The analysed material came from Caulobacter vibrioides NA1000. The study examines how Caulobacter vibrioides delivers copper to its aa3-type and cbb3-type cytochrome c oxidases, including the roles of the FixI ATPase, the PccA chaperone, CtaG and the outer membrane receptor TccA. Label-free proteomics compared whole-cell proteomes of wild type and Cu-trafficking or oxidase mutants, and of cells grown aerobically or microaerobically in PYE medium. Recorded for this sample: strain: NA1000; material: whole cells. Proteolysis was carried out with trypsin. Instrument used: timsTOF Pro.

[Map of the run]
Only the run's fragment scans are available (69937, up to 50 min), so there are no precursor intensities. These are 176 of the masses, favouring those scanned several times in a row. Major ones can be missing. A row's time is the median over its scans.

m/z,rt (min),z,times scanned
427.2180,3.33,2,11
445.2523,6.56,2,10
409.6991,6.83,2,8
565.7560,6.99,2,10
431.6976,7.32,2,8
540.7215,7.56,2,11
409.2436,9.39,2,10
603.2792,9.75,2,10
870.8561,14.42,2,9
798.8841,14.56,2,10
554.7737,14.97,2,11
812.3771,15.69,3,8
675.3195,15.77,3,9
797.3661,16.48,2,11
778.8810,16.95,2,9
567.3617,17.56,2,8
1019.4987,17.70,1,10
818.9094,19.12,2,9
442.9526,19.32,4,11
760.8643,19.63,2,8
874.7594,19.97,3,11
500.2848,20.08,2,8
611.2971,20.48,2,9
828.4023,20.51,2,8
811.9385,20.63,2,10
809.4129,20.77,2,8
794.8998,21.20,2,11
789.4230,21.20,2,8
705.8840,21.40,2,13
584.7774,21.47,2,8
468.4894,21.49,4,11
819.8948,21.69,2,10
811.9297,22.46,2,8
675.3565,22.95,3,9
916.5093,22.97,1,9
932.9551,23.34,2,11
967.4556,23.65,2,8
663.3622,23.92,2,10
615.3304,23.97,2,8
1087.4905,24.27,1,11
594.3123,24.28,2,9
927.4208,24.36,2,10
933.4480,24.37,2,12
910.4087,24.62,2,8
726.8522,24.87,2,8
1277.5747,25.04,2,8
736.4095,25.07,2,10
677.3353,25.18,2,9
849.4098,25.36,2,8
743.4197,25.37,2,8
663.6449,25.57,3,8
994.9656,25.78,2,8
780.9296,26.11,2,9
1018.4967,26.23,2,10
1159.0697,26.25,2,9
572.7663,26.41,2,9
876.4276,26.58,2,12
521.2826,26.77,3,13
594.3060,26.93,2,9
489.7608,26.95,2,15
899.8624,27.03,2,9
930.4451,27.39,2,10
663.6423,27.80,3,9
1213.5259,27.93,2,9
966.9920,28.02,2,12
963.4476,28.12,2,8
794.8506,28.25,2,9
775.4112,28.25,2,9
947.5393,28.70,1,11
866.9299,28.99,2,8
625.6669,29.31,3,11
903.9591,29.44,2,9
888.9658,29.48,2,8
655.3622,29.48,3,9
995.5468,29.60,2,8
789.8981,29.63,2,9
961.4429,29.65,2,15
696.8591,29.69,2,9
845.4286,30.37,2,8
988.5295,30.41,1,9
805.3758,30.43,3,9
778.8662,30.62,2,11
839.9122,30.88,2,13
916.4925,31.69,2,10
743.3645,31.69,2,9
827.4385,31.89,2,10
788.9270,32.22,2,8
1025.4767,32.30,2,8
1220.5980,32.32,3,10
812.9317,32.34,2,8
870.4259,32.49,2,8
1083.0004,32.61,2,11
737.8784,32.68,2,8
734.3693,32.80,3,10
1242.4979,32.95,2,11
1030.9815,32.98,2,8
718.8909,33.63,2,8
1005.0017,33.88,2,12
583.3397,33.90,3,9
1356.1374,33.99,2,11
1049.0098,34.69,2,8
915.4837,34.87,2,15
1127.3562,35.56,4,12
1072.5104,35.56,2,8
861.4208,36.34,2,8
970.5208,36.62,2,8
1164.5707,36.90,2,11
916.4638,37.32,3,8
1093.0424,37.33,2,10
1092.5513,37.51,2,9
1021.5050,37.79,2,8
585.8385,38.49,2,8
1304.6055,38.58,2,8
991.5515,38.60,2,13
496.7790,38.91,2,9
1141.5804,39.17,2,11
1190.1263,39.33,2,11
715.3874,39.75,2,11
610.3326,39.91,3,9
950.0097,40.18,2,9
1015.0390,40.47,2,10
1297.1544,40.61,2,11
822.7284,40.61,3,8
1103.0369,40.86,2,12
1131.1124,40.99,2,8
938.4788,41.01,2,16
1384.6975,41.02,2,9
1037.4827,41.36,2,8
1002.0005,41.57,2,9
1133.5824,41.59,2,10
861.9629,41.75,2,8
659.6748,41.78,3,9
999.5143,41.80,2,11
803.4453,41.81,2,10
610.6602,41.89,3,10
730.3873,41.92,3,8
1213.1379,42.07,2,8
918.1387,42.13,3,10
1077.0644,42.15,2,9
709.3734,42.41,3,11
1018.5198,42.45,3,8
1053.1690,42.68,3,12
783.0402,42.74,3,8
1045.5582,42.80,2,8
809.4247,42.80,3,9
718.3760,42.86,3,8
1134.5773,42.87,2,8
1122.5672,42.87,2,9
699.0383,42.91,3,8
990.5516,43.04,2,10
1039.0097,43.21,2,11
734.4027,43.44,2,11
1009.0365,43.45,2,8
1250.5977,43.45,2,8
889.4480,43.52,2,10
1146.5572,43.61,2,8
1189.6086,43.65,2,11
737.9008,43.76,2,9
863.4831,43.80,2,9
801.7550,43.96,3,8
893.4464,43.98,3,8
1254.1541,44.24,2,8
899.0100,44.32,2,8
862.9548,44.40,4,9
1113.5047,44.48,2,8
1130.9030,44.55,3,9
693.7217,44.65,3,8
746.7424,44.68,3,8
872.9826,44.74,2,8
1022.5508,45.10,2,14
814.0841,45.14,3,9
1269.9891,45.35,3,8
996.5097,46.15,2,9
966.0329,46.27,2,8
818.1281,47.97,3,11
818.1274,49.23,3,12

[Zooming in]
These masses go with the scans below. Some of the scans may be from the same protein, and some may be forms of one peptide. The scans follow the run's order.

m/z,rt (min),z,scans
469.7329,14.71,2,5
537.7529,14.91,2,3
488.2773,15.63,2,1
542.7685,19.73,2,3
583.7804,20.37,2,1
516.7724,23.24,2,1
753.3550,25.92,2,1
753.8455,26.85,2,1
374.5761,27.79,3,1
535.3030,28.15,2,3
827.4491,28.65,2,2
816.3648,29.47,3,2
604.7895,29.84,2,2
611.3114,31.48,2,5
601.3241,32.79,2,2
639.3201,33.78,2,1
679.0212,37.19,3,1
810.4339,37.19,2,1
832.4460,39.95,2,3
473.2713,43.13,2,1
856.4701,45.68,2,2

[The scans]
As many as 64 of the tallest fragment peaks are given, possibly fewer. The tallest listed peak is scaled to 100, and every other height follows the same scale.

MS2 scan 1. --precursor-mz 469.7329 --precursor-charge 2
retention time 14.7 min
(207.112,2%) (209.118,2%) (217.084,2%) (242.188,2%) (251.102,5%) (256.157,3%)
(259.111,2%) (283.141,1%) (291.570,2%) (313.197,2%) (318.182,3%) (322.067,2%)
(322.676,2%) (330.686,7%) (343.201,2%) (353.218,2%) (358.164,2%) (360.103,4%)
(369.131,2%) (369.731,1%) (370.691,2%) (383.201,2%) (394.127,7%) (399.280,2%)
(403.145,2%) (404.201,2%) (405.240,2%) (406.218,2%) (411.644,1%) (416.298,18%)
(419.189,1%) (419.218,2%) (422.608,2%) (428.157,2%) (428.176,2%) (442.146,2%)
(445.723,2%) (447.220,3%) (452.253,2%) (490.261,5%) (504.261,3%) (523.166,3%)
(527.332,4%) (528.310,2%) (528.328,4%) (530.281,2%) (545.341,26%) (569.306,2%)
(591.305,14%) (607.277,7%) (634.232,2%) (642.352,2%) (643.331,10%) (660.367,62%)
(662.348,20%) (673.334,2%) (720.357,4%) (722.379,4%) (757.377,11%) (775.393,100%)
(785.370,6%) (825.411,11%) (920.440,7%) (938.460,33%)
Likeliest peptide: YDDELKR
Confidence: 0.99
Source protein: NADH-quinone oxidoreductase subunit C (nuoC, Q9A6X2)
Fragment annotation:
416.298,y3
545.341,y4
660.367,y5
330.686,y5^2+
775.393,y6
394.127,b3
523.166,b4
527.332,y4-H2O
528.310,y4-NH3
642.352,y5-H2O
757.377,y6-H2O
251.102,a2
938.460,parent
242.188,int(LK)
360.103,int(DDE)

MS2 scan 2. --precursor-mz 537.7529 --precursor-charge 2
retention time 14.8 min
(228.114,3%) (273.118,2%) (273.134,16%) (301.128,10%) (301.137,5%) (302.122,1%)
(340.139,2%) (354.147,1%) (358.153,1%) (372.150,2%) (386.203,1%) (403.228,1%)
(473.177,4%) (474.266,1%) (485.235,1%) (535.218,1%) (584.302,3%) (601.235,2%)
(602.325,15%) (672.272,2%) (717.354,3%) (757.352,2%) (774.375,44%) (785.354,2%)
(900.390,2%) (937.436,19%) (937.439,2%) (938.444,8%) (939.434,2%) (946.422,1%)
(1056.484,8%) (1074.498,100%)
Likeliest peptide: HYGDQAIDR
Confidence: 0.99
Source protein: Nuclease, putative (CC_0544, Q9AAQ2)
Fragment annotation:
403.228,y3
474.266,y4
602.325,y5
717.354,y6
774.375,y7
937.436,y8
301.128,b2
358.153,b3
473.177,b4
601.235,b5
672.272,b6
785.354,b7
900.390,b8
273.118,y2-NH3
386.203,y3-NH3
757.352,y7-NH3
340.139,b3-H2O
273.134,a2
1074.498,parent
372.150,int(GDQA)
938.444,y8 13C

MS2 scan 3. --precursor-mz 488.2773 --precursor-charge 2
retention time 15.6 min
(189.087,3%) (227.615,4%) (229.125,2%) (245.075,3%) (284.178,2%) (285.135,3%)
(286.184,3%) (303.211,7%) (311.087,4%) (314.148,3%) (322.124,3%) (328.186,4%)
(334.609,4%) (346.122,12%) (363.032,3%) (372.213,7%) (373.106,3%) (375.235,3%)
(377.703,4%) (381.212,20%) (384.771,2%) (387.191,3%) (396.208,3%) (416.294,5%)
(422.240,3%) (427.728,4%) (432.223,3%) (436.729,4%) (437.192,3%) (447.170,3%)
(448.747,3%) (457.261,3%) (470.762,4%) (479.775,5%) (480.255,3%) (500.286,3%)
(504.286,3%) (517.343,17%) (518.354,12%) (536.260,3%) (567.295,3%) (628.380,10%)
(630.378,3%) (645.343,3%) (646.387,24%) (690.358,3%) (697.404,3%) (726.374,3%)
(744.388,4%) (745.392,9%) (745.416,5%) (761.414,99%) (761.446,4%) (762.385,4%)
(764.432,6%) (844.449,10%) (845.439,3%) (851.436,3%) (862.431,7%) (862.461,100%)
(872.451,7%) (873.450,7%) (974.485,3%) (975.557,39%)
Likeliest peptide: LTDETLKR
Confidence: 0.99
Source protein: AcoR-family transcriptional regulator (CCNA_03694, A0A0H3CC89)
Fragment annotation:
303.211,y2
416.294,y3
517.343,y4
646.387,y5
761.414,y6
381.212,y6^2+
862.461,y7
286.184,y2-NH3
628.380,y5-H2O
744.388,y6-NH3
844.449,y7-H2O
845.439,y7-NH3
245.075,int(DE)
346.122,int(TDE)
447.170,int(TDET)

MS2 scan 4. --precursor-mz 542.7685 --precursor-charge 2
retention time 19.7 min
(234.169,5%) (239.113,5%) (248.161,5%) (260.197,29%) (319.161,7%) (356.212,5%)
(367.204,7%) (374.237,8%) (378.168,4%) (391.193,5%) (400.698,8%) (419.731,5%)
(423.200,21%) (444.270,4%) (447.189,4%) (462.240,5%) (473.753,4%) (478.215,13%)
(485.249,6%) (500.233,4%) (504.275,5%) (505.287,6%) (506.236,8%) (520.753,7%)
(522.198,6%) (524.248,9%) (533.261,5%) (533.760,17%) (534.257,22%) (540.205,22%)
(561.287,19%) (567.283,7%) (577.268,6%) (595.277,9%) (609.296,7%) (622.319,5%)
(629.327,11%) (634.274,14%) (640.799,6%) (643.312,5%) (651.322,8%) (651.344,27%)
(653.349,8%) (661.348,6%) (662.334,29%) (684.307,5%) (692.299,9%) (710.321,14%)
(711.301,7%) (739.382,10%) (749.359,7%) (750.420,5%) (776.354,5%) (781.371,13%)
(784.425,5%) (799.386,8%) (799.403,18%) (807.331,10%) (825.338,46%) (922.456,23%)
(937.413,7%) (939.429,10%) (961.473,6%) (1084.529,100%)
Likeliest peptide: DGLHTADDLK
Confidence: 0.99
Source protein: Nuclease, putative (CC_0544, Q9AAQ2)
Fragment annotation:
260.197,y2
561.287,y5
662.334,y6
799.403,y7
485.249,y9^2+
423.200,b4
524.248,b5
595.277,b6
710.321,b7
825.338,b8
781.371,y7-H2O
391.193,y7-H2O^2+
506.236,b5-H2O
577.268,b6-H2O
692.299,b7-H2O
807.331,b8-H2O
533.760,parent-H2O^2+
534.257,parent-NH3^2+
1084.529,parent

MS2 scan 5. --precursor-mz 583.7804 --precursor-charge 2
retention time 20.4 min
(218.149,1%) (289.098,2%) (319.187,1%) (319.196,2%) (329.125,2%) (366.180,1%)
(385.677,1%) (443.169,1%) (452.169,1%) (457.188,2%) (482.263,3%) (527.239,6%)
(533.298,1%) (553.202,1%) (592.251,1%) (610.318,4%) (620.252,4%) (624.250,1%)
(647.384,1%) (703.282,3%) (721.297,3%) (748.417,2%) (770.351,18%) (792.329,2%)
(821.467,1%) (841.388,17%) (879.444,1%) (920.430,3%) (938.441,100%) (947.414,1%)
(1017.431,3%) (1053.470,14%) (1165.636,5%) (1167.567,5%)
Likeliest peptide: IDPAC(+57.02)QYTAK
Confidence: 0.99
Source protein: Nuclease, putative (CC_0544, Q9AAQ2)
Fragment annotation:
218.149,y2
319.196,y3
482.263,y4
610.318,y5
770.351,y6
385.677,y6^2+
841.388,y7
938.441,y8
1053.470,y9
527.239,y9^2+
920.430,y8-H2O
289.098,int(C(+57.02)Q)
457.188,int(PAC(+57.02)Q)
620.252,int(PAC(+57.02)QY)
721.297,int(PAC(+57.02)QYT)

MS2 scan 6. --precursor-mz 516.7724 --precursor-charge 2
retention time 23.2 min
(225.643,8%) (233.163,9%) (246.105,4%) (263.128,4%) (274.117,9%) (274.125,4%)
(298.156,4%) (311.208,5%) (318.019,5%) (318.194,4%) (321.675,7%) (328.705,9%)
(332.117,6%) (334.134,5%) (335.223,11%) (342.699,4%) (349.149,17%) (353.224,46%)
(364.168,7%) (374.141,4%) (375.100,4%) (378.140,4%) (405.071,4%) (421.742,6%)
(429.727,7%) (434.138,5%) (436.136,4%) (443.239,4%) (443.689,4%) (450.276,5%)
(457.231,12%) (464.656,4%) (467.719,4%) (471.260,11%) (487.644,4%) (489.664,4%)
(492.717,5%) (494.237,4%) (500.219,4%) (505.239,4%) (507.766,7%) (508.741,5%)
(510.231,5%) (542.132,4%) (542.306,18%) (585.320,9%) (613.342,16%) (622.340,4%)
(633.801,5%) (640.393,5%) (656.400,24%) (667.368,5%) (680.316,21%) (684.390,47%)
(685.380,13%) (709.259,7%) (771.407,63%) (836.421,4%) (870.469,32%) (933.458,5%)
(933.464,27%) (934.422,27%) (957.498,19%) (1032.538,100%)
Likeliest peptide: VPRPPHWSG
Confidence: 0.99
Source protein: Pyridoxine/pyridoxamine 5'-phosphate oxidase (pdxH, B8H292)
Fragment annotation:
349.149,y3
680.316,y6
836.421,y7
933.464,y8
353.224,b3
450.276,b4
225.643,b4^2+
684.390,b6
342.699,b6^2+
870.469,b7
957.498,b8
335.223,b3-H2O
667.368,b6-NH3
656.400,a6
507.766,parent-H2O^2+
1032.538,parent
585.320,int(PRPPH)

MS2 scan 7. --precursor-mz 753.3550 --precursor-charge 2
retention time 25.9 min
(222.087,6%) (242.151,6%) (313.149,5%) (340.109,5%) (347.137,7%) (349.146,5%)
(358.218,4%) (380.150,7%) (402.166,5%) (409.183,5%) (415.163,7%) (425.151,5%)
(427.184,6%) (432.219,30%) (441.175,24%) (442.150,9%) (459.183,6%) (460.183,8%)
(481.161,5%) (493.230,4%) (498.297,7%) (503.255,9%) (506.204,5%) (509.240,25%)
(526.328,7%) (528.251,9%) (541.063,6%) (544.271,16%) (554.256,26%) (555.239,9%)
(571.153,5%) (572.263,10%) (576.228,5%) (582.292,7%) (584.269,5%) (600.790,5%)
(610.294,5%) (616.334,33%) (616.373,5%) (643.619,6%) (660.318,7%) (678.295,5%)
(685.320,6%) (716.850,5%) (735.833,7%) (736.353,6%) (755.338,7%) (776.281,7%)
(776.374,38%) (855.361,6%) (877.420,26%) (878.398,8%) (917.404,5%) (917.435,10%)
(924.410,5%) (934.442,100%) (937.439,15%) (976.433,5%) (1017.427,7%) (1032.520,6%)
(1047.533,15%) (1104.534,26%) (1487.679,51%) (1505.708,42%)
Likeliest peptide: EGTNGIGTC(+57.02)LAEQR
Confidence: 0.99
Source protein: AcoR-family transcriptional regulator (CCNA_03694, A0A0H3CC89)
Fragment annotation:
432.219,y3
503.255,y4
616.334,y5
776.374,y6
877.420,y7
934.442,y8
1047.533,y9
1104.534,y10
660.318,y12^2+
402.166,b4
459.183,b5
572.263,b6
917.404,y8-NH3
544.271,y10-NH3^2+
600.790,y11-H2O^2+
441.175,b5-H2O
442.150,b5-NH3
554.256,b6-H2O
555.239,b6-NH3
1505.708,parent

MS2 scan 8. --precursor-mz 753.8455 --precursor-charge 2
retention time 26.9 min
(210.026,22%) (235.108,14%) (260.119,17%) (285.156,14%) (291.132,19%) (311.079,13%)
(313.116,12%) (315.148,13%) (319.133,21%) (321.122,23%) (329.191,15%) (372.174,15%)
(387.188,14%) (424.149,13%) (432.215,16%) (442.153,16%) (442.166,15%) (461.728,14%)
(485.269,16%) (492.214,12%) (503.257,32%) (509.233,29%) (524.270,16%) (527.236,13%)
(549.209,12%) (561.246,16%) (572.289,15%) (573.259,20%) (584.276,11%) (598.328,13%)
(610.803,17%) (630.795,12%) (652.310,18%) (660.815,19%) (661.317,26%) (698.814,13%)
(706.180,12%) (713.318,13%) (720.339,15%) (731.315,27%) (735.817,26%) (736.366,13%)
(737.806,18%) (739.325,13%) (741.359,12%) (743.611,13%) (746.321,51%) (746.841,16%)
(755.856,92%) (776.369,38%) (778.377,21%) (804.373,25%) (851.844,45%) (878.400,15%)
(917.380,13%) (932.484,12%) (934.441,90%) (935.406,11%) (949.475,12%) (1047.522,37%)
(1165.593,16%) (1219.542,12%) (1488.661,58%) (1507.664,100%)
Compared with scan 7, this peptide measures about 0.98 Da heavier. The peaks in common include that scan's y3, y4, y6, y8 and y9. Shifted by that mass, divided by the ion's charge: that scan's y12^2+ to 660.815.
Likeliest peptide: EGTN(+0.98)GIGTC(+57.02)LAEQR
Confidence: 0.65
Source protein: AcoR-family transcriptional regulator (CCNA_03694, A0A0H3CC89), if the peptide is right
Fragment annotation:
432.215,y3
503.257,y4
776.369,y6
934.441,y8
1047.522,y9
524.270,y9^2+
660.815,y12^2+
573.259,b6
731.315,b8
598.328,y5-H2O
652.310,y12-NH3^2+
442.153,b5-H2O
713.318,b8-H2O
387.188,int(TN(+0.98)GI)
661.317,y12^2+ 13C

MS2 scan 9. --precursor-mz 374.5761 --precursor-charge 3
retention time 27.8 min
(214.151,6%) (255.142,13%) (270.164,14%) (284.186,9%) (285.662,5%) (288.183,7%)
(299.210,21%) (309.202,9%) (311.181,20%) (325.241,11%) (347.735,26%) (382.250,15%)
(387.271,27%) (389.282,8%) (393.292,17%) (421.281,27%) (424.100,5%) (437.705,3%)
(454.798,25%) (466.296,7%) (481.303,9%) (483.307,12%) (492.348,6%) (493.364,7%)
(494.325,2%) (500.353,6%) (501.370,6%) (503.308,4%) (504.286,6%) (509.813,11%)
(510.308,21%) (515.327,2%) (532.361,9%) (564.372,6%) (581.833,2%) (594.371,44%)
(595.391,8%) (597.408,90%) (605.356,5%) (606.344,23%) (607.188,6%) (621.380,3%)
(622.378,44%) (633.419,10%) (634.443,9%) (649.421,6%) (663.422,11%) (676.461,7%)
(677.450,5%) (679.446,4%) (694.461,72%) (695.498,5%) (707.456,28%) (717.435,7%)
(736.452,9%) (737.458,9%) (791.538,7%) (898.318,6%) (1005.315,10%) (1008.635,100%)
Likeliest peptide: LTGRPPLIVR
Confidence: 0.99
Source protein: Nuclease, putative (CC_0544, Q9AAQ2)
Fragment annotation:
387.271,y3
500.353,y4
597.408,y5
299.210,y5^2+
694.461,y6
347.735,y6^2+
1008.635,y9
622.378,b6
717.435,b7-H2O
594.371,a6
311.181,int(GRP)
421.281,int(PPLI)

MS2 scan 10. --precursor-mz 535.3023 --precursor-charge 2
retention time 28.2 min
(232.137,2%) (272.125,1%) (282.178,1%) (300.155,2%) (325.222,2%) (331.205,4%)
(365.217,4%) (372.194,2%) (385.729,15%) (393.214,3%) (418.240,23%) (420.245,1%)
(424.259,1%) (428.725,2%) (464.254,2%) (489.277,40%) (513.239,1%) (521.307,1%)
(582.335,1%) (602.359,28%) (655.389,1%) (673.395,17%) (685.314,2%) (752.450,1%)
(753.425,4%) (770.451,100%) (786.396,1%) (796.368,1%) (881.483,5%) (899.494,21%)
Likeliest peptide: AVEPALASVGR
Confidence: 0.99
Source protein: Nuclease, putative (CC_0544, Q9AAQ2)
Fragment annotation:
232.137,y2
331.205,y3
418.240,y4
489.277,y5
602.359,y6
673.395,y7
770.451,y8
385.729,y8^2+
899.494,y9
300.155,b3
655.389,y7-H2O
753.425,y8-NH3
881.483,y9-H2O
282.178,int(PAL)

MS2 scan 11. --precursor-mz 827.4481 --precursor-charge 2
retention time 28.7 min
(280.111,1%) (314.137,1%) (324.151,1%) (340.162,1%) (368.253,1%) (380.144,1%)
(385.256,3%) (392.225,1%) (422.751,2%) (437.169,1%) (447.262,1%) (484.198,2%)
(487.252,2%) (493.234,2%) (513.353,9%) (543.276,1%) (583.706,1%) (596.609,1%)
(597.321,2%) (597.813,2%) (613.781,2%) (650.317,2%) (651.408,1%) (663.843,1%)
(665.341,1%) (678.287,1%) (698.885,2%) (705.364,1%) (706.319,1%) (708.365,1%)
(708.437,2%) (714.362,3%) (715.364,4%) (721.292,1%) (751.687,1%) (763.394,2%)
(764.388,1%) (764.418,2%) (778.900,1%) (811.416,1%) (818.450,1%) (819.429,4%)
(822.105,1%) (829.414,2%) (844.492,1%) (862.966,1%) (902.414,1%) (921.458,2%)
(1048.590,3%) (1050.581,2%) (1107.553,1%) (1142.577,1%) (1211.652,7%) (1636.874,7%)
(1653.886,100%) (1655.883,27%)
Likeliest peptide: ILTDYGFHGHPLRK
Confidence: 0.90
Source protein: NADH-quinone oxidoreductase subunit C (nuoC, Q9A6X2)
Fragment annotation:
513.353,y4
844.492,y7
422.751,y7^2+
1048.590,y9
1211.652,y10
663.843,y11^2+
714.362,y12^2+
597.813,y10-NH3^2+
705.364,y12-H2O^2+
818.450,parent-H2O^2+
1653.886,parent

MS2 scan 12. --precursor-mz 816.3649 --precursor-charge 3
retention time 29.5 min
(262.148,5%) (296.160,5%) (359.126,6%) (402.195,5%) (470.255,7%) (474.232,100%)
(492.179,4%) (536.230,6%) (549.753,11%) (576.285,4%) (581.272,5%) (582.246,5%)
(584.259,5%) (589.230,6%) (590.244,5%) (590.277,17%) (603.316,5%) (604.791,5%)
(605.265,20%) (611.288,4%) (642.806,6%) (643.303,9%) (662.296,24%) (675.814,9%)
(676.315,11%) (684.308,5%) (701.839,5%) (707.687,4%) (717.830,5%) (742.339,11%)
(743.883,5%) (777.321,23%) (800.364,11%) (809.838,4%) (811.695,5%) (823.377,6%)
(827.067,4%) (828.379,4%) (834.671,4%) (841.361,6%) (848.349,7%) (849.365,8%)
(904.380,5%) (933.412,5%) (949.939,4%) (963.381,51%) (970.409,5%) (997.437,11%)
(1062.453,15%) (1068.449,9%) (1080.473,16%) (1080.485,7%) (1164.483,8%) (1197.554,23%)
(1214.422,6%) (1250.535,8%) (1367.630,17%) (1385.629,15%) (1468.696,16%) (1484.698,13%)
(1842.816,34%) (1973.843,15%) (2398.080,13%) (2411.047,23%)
Likeliest peptide: KEPNDPNAMTVSTVDADGMPDSR
Confidence: 0.99
Source protein: Pyridoxine/pyridoxamine 5'-phosphate oxidase (pdxH, B8H292)
Fragment annotation:
262.148,y2
474.232,y4
605.265,y5
662.296,y6
777.321,y7
848.349,y8
963.381,y9
1062.453,y10
582.246,y11^2+
1250.535,y12
584.259,b5
997.437,b9
549.753,b10^2+
1197.554,b11
642.806,b12^2+
1385.629,b13
1484.698,b14
800.364,b15^2+
1842.816,b18
1973.843,b19
849.365,b8-NH3
1080.473,b10-H2O
590.277,b11-H2O^2+
1367.630,b13-H2O
684.308,b13-H2O^2+
643.303,b12^2+ 13C

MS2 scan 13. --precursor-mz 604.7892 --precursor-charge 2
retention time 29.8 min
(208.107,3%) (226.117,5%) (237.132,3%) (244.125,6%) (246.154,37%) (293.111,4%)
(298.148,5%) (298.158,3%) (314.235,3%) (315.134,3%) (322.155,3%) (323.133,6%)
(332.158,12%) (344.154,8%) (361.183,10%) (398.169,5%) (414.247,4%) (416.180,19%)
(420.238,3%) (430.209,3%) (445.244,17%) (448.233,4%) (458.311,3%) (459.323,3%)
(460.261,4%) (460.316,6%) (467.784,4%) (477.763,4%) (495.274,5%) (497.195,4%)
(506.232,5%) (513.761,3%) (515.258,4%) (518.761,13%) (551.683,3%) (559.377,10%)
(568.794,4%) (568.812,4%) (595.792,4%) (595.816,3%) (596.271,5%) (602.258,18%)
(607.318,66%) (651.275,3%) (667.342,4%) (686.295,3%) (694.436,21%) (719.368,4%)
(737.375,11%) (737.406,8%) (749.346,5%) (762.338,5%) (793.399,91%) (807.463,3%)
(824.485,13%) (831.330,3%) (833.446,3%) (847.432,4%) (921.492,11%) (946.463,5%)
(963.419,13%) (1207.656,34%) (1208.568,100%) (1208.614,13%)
Likeliest peptide: GDDKWFVDAR
Confidence: 0.99
Source protein: Nuclease, putative (CC_0544, Q9AAQ2)
Fragment annotation:
246.154,y2
361.183,y3
607.318,y5
793.399,y6
921.492,y7
518.761,y8^2+
416.180,b4
602.258,b5
963.419,b8
344.154,y3-NH3
398.169,b4-H2O
596.271,parent-NH3^2+
1208.568,parent
430.209,int(DKW)

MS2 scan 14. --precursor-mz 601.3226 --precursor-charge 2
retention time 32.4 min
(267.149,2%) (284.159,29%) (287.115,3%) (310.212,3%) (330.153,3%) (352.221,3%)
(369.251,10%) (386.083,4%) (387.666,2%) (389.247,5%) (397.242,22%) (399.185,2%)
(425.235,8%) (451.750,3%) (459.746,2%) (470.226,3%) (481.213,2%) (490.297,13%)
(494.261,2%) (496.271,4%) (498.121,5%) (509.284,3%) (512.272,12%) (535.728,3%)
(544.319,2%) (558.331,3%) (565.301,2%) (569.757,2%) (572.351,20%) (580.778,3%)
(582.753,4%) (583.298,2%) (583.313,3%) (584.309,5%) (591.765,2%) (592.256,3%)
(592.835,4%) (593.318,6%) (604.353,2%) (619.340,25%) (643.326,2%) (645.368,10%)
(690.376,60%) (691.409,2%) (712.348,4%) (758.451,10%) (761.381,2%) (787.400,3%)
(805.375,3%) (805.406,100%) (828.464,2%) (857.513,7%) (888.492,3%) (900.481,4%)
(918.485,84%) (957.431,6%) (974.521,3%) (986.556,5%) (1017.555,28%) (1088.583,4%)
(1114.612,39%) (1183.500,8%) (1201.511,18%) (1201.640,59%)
Likeliest peptide: SPVLDAETLTR
Confidence: 0.99
Source protein: Nuclease, putative (CC_0544, Q9AAQ2)
Fragment annotation:
389.247,y3
490.297,y4
619.340,y5
690.376,y6
805.406,y7
918.485,y8
459.746,y8^2+
1017.555,y9
509.284,y9^2+
1114.612,y10
284.159,b3
397.242,b4
512.272,b5
583.313,b6
712.348,b7
787.400,y7-H2O
900.481,y8-H2O
494.261,b5-H2O
565.301,b6-H2O
369.251,a4
1201.640,parent
310.212,int(PVL)
496.271,int(PVLDA)

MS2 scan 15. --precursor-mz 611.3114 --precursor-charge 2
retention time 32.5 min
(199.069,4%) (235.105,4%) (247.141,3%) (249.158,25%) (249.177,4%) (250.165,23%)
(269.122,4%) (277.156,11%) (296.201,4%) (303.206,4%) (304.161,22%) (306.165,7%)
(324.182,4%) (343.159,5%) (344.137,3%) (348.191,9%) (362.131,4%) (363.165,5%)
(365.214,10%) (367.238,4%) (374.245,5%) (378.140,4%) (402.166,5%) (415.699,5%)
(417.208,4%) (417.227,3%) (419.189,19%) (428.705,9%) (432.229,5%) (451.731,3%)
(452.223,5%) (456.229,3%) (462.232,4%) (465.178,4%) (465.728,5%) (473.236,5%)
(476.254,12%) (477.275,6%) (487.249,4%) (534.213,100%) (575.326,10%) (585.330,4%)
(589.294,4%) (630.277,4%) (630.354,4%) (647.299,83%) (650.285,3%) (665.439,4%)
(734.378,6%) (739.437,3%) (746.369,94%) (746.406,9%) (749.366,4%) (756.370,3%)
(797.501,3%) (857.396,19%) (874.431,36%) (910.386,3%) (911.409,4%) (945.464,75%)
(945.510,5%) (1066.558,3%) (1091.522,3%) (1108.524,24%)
Likeliest peptide: unidentified

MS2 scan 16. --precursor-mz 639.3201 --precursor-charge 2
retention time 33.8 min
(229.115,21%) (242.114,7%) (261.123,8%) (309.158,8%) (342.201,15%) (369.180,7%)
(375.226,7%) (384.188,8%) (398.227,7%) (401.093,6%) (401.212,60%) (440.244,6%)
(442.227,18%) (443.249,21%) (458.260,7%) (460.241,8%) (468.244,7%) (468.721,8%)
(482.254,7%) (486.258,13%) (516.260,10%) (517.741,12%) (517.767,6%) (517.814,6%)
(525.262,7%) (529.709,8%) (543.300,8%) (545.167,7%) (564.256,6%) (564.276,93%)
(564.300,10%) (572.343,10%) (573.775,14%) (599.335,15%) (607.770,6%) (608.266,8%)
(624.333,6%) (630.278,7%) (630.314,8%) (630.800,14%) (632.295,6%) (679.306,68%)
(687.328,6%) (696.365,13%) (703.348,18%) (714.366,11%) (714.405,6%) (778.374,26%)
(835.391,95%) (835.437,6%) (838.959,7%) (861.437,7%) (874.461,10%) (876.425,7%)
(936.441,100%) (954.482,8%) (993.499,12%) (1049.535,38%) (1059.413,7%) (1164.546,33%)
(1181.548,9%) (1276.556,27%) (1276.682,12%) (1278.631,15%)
Likeliest peptide: IDLTGVDYPER
Confidence: 0.99
Source protein: NADH-quinone oxidoreductase subunit C (nuoC, Q9A6X2)
Fragment annotation:
401.212,y3
564.276,y4
679.306,y5
778.374,y6
835.391,y7
936.441,y8
468.721,y8^2+
1049.535,y9
525.262,y9^2+
1164.546,y10
229.115,b2
342.201,b3
443.249,b4
599.335,b6
714.366,b7
384.188,y3-NH3
516.260,y9-H2O^2+
573.775,y10-H2O^2+
482.254,b5-H2O
696.365,b7-H2O
630.314,parent-H2O^2+
630.800,parent-NH3^2+
261.123,int(YP)

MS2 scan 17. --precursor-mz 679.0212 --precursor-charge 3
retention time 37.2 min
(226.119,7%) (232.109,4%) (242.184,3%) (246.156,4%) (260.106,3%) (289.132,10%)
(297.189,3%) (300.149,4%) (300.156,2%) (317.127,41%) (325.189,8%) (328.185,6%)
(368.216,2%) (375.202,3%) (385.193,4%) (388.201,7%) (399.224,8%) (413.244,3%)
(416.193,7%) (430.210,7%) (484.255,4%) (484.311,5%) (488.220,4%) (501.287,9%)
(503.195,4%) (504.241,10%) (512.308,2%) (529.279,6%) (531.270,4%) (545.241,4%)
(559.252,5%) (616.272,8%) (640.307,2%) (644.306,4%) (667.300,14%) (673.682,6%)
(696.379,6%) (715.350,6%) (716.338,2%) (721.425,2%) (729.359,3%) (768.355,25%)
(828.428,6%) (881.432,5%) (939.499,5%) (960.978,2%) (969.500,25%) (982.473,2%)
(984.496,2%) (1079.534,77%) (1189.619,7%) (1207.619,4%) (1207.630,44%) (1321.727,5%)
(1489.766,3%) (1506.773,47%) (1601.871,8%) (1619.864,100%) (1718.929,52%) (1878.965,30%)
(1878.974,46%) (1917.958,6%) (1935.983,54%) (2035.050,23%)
Likeliest peptide: VGC(+57.02)VIDAIKPTLTYEEAR
Confidence: 0.99
Source protein: Uncharacterized protein (CCNA_01026, A0A0H3C6A8)
Fragment annotation:
246.156,y2
375.202,y3
504.241,y4
667.300,y5
768.355,y6
881.432,y7
982.473,y8
1079.534,y9
1207.630,y10
696.379,y12^2+
1506.773,y13
1619.864,y14
1718.929,y15
1878.965,y16
1935.983,y17
317.127,b3
416.193,b4
529.279,b5
644.306,b6
715.350,b7
828.428,b8
531.270,y9-H2O^2+
1189.619,y10-H2O
1489.766,y13-NH3
1917.958,y17-H2O
939.499,b9-NH3
289.132,a3
388.201,a4
501.287,a5
2035.050,parent
232.109,int(C(+57.02)V-CO)
242.184,int(IK)
260.106,int(C(+57.02)V)
300.156,int(IDA)
328.185,int(VID)
399.224,int(VIDA)
430.210,int(GC(+57.02)VI)
488.220,int(C(+57.02)VID)

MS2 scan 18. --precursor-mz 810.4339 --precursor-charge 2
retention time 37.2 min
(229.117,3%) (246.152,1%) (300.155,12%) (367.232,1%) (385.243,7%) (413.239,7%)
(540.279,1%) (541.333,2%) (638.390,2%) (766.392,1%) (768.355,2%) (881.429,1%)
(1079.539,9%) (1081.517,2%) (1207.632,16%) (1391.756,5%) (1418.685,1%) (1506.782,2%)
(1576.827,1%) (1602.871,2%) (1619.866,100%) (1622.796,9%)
Compared with scan 17, this peptide measures about 415.19 Da lighter. The peaks in common include that scan's y2, y6, y7, y9, y10 and y13. Shifted by that mass: that scan's b6 to 229.117 (b2 here), b7 to 300.155 (b3 here), b8 to 413.239 (b4 here).
Likeliest peptide: IDAIKPTLTYEEAR
Confidence: 0.99
Source protein: Uncharacterized protein (CCNA_01026, A0A0H3C6A8)
Fragment annotation:
246.152,y2
768.355,y6
881.429,y7
1079.539,y9
540.279,y9^2+
1207.632,y10
1391.756,y12
1506.782,y13
229.117,b2
300.155,b3
413.239,b4
541.333,b5
638.390,b6
385.243,a4
1619.866,parent

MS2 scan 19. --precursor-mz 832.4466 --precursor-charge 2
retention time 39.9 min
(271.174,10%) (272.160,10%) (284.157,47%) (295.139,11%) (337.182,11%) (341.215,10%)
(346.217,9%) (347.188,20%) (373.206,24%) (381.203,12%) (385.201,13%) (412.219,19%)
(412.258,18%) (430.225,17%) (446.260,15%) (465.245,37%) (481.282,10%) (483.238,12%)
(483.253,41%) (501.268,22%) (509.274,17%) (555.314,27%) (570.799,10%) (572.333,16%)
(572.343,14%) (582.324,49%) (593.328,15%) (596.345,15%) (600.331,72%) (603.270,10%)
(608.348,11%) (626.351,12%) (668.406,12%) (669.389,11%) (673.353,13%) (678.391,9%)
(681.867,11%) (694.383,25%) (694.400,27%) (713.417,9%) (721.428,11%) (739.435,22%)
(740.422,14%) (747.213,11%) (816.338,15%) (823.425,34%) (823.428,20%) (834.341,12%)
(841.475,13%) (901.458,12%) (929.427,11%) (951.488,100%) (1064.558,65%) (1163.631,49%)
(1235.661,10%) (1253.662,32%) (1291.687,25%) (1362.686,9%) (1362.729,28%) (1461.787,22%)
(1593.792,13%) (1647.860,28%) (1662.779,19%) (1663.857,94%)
Likeliest peptide: TTVAGAVLQETFVEAK
Confidence: 0.99
Source protein: Nuclease, putative (CC_0544, Q9AAQ2)
Fragment annotation:
347.188,y3
446.260,y4
593.328,y5
694.383,y6
823.425,y7
951.488,y8
1064.558,y9
1163.631,y10
582.324,y10^2+
1291.687,y12
1362.729,y13
681.867,y13^2+
1461.787,y14
373.206,b4
430.225,b5
501.268,b6
600.331,b7
713.417,b8
841.475,b9
673.353,y13-NH3^2+
284.157,b3-H2O
412.219,b5-H2O
483.253,b6-H2O
572.343,a7
823.428,parent-H2O^2+
272.160,int(TVA)
341.215,int(VLQ)
412.258,int(AVLQ)

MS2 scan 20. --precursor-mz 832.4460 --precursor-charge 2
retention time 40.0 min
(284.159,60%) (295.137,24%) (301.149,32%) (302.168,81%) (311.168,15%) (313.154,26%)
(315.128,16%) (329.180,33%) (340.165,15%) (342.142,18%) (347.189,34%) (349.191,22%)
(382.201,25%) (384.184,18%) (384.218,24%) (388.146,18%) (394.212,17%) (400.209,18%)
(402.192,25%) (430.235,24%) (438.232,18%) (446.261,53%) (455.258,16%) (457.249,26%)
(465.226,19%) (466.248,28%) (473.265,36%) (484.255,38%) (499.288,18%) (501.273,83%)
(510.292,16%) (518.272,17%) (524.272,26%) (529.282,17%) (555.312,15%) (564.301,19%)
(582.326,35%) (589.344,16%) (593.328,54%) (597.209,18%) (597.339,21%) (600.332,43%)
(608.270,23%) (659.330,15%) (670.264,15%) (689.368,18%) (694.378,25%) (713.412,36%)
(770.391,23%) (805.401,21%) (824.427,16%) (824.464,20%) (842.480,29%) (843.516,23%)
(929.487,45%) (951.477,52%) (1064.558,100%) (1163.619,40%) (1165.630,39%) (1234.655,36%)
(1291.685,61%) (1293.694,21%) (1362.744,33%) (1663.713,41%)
Same precursor as scan 19 and at about the same time. Recurring here: scan 19's y5, y6, y8, y9, y10, y10^2+, y12 and y13.
Likeliest peptide: TTVAGAVLQETFVEAK
Confidence: 0.99
Source protein: Nuclease, putative (CC_0544, Q9AAQ2)
Fragment annotation:
347.189,y3
446.261,y4
593.328,y5
694.378,y6
951.477,y8
1064.558,y9
1163.619,y10
582.326,y10^2+
1234.655,y11
1291.685,y12
1362.744,y13
302.168,b3
430.235,b5
501.273,b6
600.332,b7
713.412,b8
329.180,y3-H2O
805.401,y7-H2O
524.272,y9-NH3^2+
284.159,b3-H2O
824.464,b9-NH3

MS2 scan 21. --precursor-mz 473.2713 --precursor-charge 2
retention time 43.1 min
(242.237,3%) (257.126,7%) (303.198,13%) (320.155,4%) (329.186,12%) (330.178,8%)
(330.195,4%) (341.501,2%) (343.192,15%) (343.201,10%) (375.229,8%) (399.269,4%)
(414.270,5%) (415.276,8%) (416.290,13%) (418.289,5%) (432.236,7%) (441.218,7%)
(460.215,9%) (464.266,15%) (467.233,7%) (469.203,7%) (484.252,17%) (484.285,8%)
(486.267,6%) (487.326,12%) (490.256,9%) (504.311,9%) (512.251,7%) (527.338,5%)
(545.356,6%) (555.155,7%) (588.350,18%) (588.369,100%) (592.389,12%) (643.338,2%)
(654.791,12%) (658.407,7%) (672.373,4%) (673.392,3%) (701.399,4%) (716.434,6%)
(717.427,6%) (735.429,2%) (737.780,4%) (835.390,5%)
Likeliest peptide: no confident match

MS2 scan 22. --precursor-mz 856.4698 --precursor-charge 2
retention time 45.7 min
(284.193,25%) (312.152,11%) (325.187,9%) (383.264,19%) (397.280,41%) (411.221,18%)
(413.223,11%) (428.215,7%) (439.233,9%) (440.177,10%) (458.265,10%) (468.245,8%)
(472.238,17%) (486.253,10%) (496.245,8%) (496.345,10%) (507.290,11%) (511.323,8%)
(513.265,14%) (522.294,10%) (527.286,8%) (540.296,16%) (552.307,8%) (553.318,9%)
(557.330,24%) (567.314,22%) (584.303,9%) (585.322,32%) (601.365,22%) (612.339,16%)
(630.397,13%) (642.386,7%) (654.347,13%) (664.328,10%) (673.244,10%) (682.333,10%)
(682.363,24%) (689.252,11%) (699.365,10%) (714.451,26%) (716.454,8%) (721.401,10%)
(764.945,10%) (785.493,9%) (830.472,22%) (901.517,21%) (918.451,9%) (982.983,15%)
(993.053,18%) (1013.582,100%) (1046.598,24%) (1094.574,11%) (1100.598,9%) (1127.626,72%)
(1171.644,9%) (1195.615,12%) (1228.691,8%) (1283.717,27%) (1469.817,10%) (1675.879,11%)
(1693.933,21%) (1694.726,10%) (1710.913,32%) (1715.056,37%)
Likeliest peptide: LESVGVNPMALEAIIR
Confidence: 0.99
Source protein: Nuclease, putative (CC_0544, Q9AAQ2)
Fragment annotation:
601.365,y5
714.451,y6
785.493,y7
1013.582,y9
507.290,y9^2+
1127.626,y10
1283.717,y12
1469.817,y14
486.253,b5
585.322,b6
699.365,b7
312.152,b3-H2O
411.221,b4-H2O
468.245,b5-H2O
567.314,b6-H2O
682.333,b7-NH3
1094.574,b11-NH3
557.330,a6
413.223,int(PMAL)
Probably mixed in: AAAVDLAAQAAETVLAAR, 2+, precursor 856.47. Ions: b5 428.215, b7 612.339, y6 630.397, y8 830.472, y12 1171.644

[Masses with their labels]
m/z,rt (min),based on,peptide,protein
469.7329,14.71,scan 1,YDDELKR,nuoC
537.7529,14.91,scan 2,HYGDQAIDR,"Nuclease, putative (Q9AAQ2)"
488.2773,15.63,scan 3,LTDETLKR,AcoR-family transcriptional regulator (A0A0H3CC89)
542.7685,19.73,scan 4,DGLHTADDLK,"Nuclease, putative (Q9AAQ2)"
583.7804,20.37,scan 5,IDPAC(+57.02)QYTAK,"Nuclease, putative (Q9AAQ2)"
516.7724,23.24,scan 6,VPRPPHWSG,pdxH
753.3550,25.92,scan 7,EGTNGIGTC(+57.02)LAEQR,AcoR-family transcriptional regulator (A0A0H3CC89)
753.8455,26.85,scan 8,EGTN(+0.98)GIGTC(+57.02)LAEQR (uncertain),"AcoR-family transcriptional regulator (A0A0H3CC89), if the peptide is right"
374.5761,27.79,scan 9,LTGRPPLIVR,"Nuclease, putative (Q9AAQ2)"
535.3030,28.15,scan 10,AVEPALASVGR,"Nuclease, putative (Q9AAQ2)"
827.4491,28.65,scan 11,ILTDYGFHGHPLRK,nuoC
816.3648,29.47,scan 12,KEPNDPNAMTVSTVDADGMPDSR,pdxH
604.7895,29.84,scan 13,GDDKWFVDAR,"Nuclease, putative (Q9AAQ2)"
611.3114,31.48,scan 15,unknown,-
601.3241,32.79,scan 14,SPVLDAETLTR,"Nuclease, putative (Q9AAQ2)"
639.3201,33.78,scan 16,IDLTGVDYPER,nuoC
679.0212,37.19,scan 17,VGC(+57.02)VIDAIKPTLTYEEAR,Uncharacterized protein (A0A0H3C6A8)
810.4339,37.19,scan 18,IDAIKPTLTYEEAR,Uncharacterized protein (A0A0H3C6A8)
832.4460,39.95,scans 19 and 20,TTVAGAVLQETFVEAK,"Nuclease, putative (Q9AAQ2)"
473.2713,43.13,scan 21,unknown,-
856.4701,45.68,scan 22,LESVGVNPMALEAIIR,"Nuclease, putative (Q9AAQ2)"

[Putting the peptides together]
- Scans 1, 11 and 16: 3 peptides of NADH-quinone oxidoreductase subunit C (nuoC, Q9A6X2). These scans cover residues 57-67, 132-145 and 157-163 of its 197 residues.
- Scans 2, 4, 5, 9, 10, 13, 14, 19, 20 and 22: 9 peptides of Nuclease, putative (CC_0544, Q9AAQ2). These scans cover residues 70-80, 89-114, 138-148, 371-396 and 474-502 of its 695 residues.
- Scans 3 and 7: 2 peptides of AcoR-family transcriptional regulator (CCNA_03694, A0A0H3CC89). These scans cover residues 121-134 and 247-254 of its 314 residues. Scan 8 may belong here too.
- Scans 6 and 12: 2 peptides of Pyridoxine/pyridoxamine 5'-phosphate oxidase (pdxH, B8H292). These scans cover residues 49-71 and 176-184 of its 222 residues.
- Scans 17 and 18: 2 peptides of Uncharacterized protein (CCNA_01026, A0A0H3C6A8). These scans cover residues 108-125 of its 239 residues.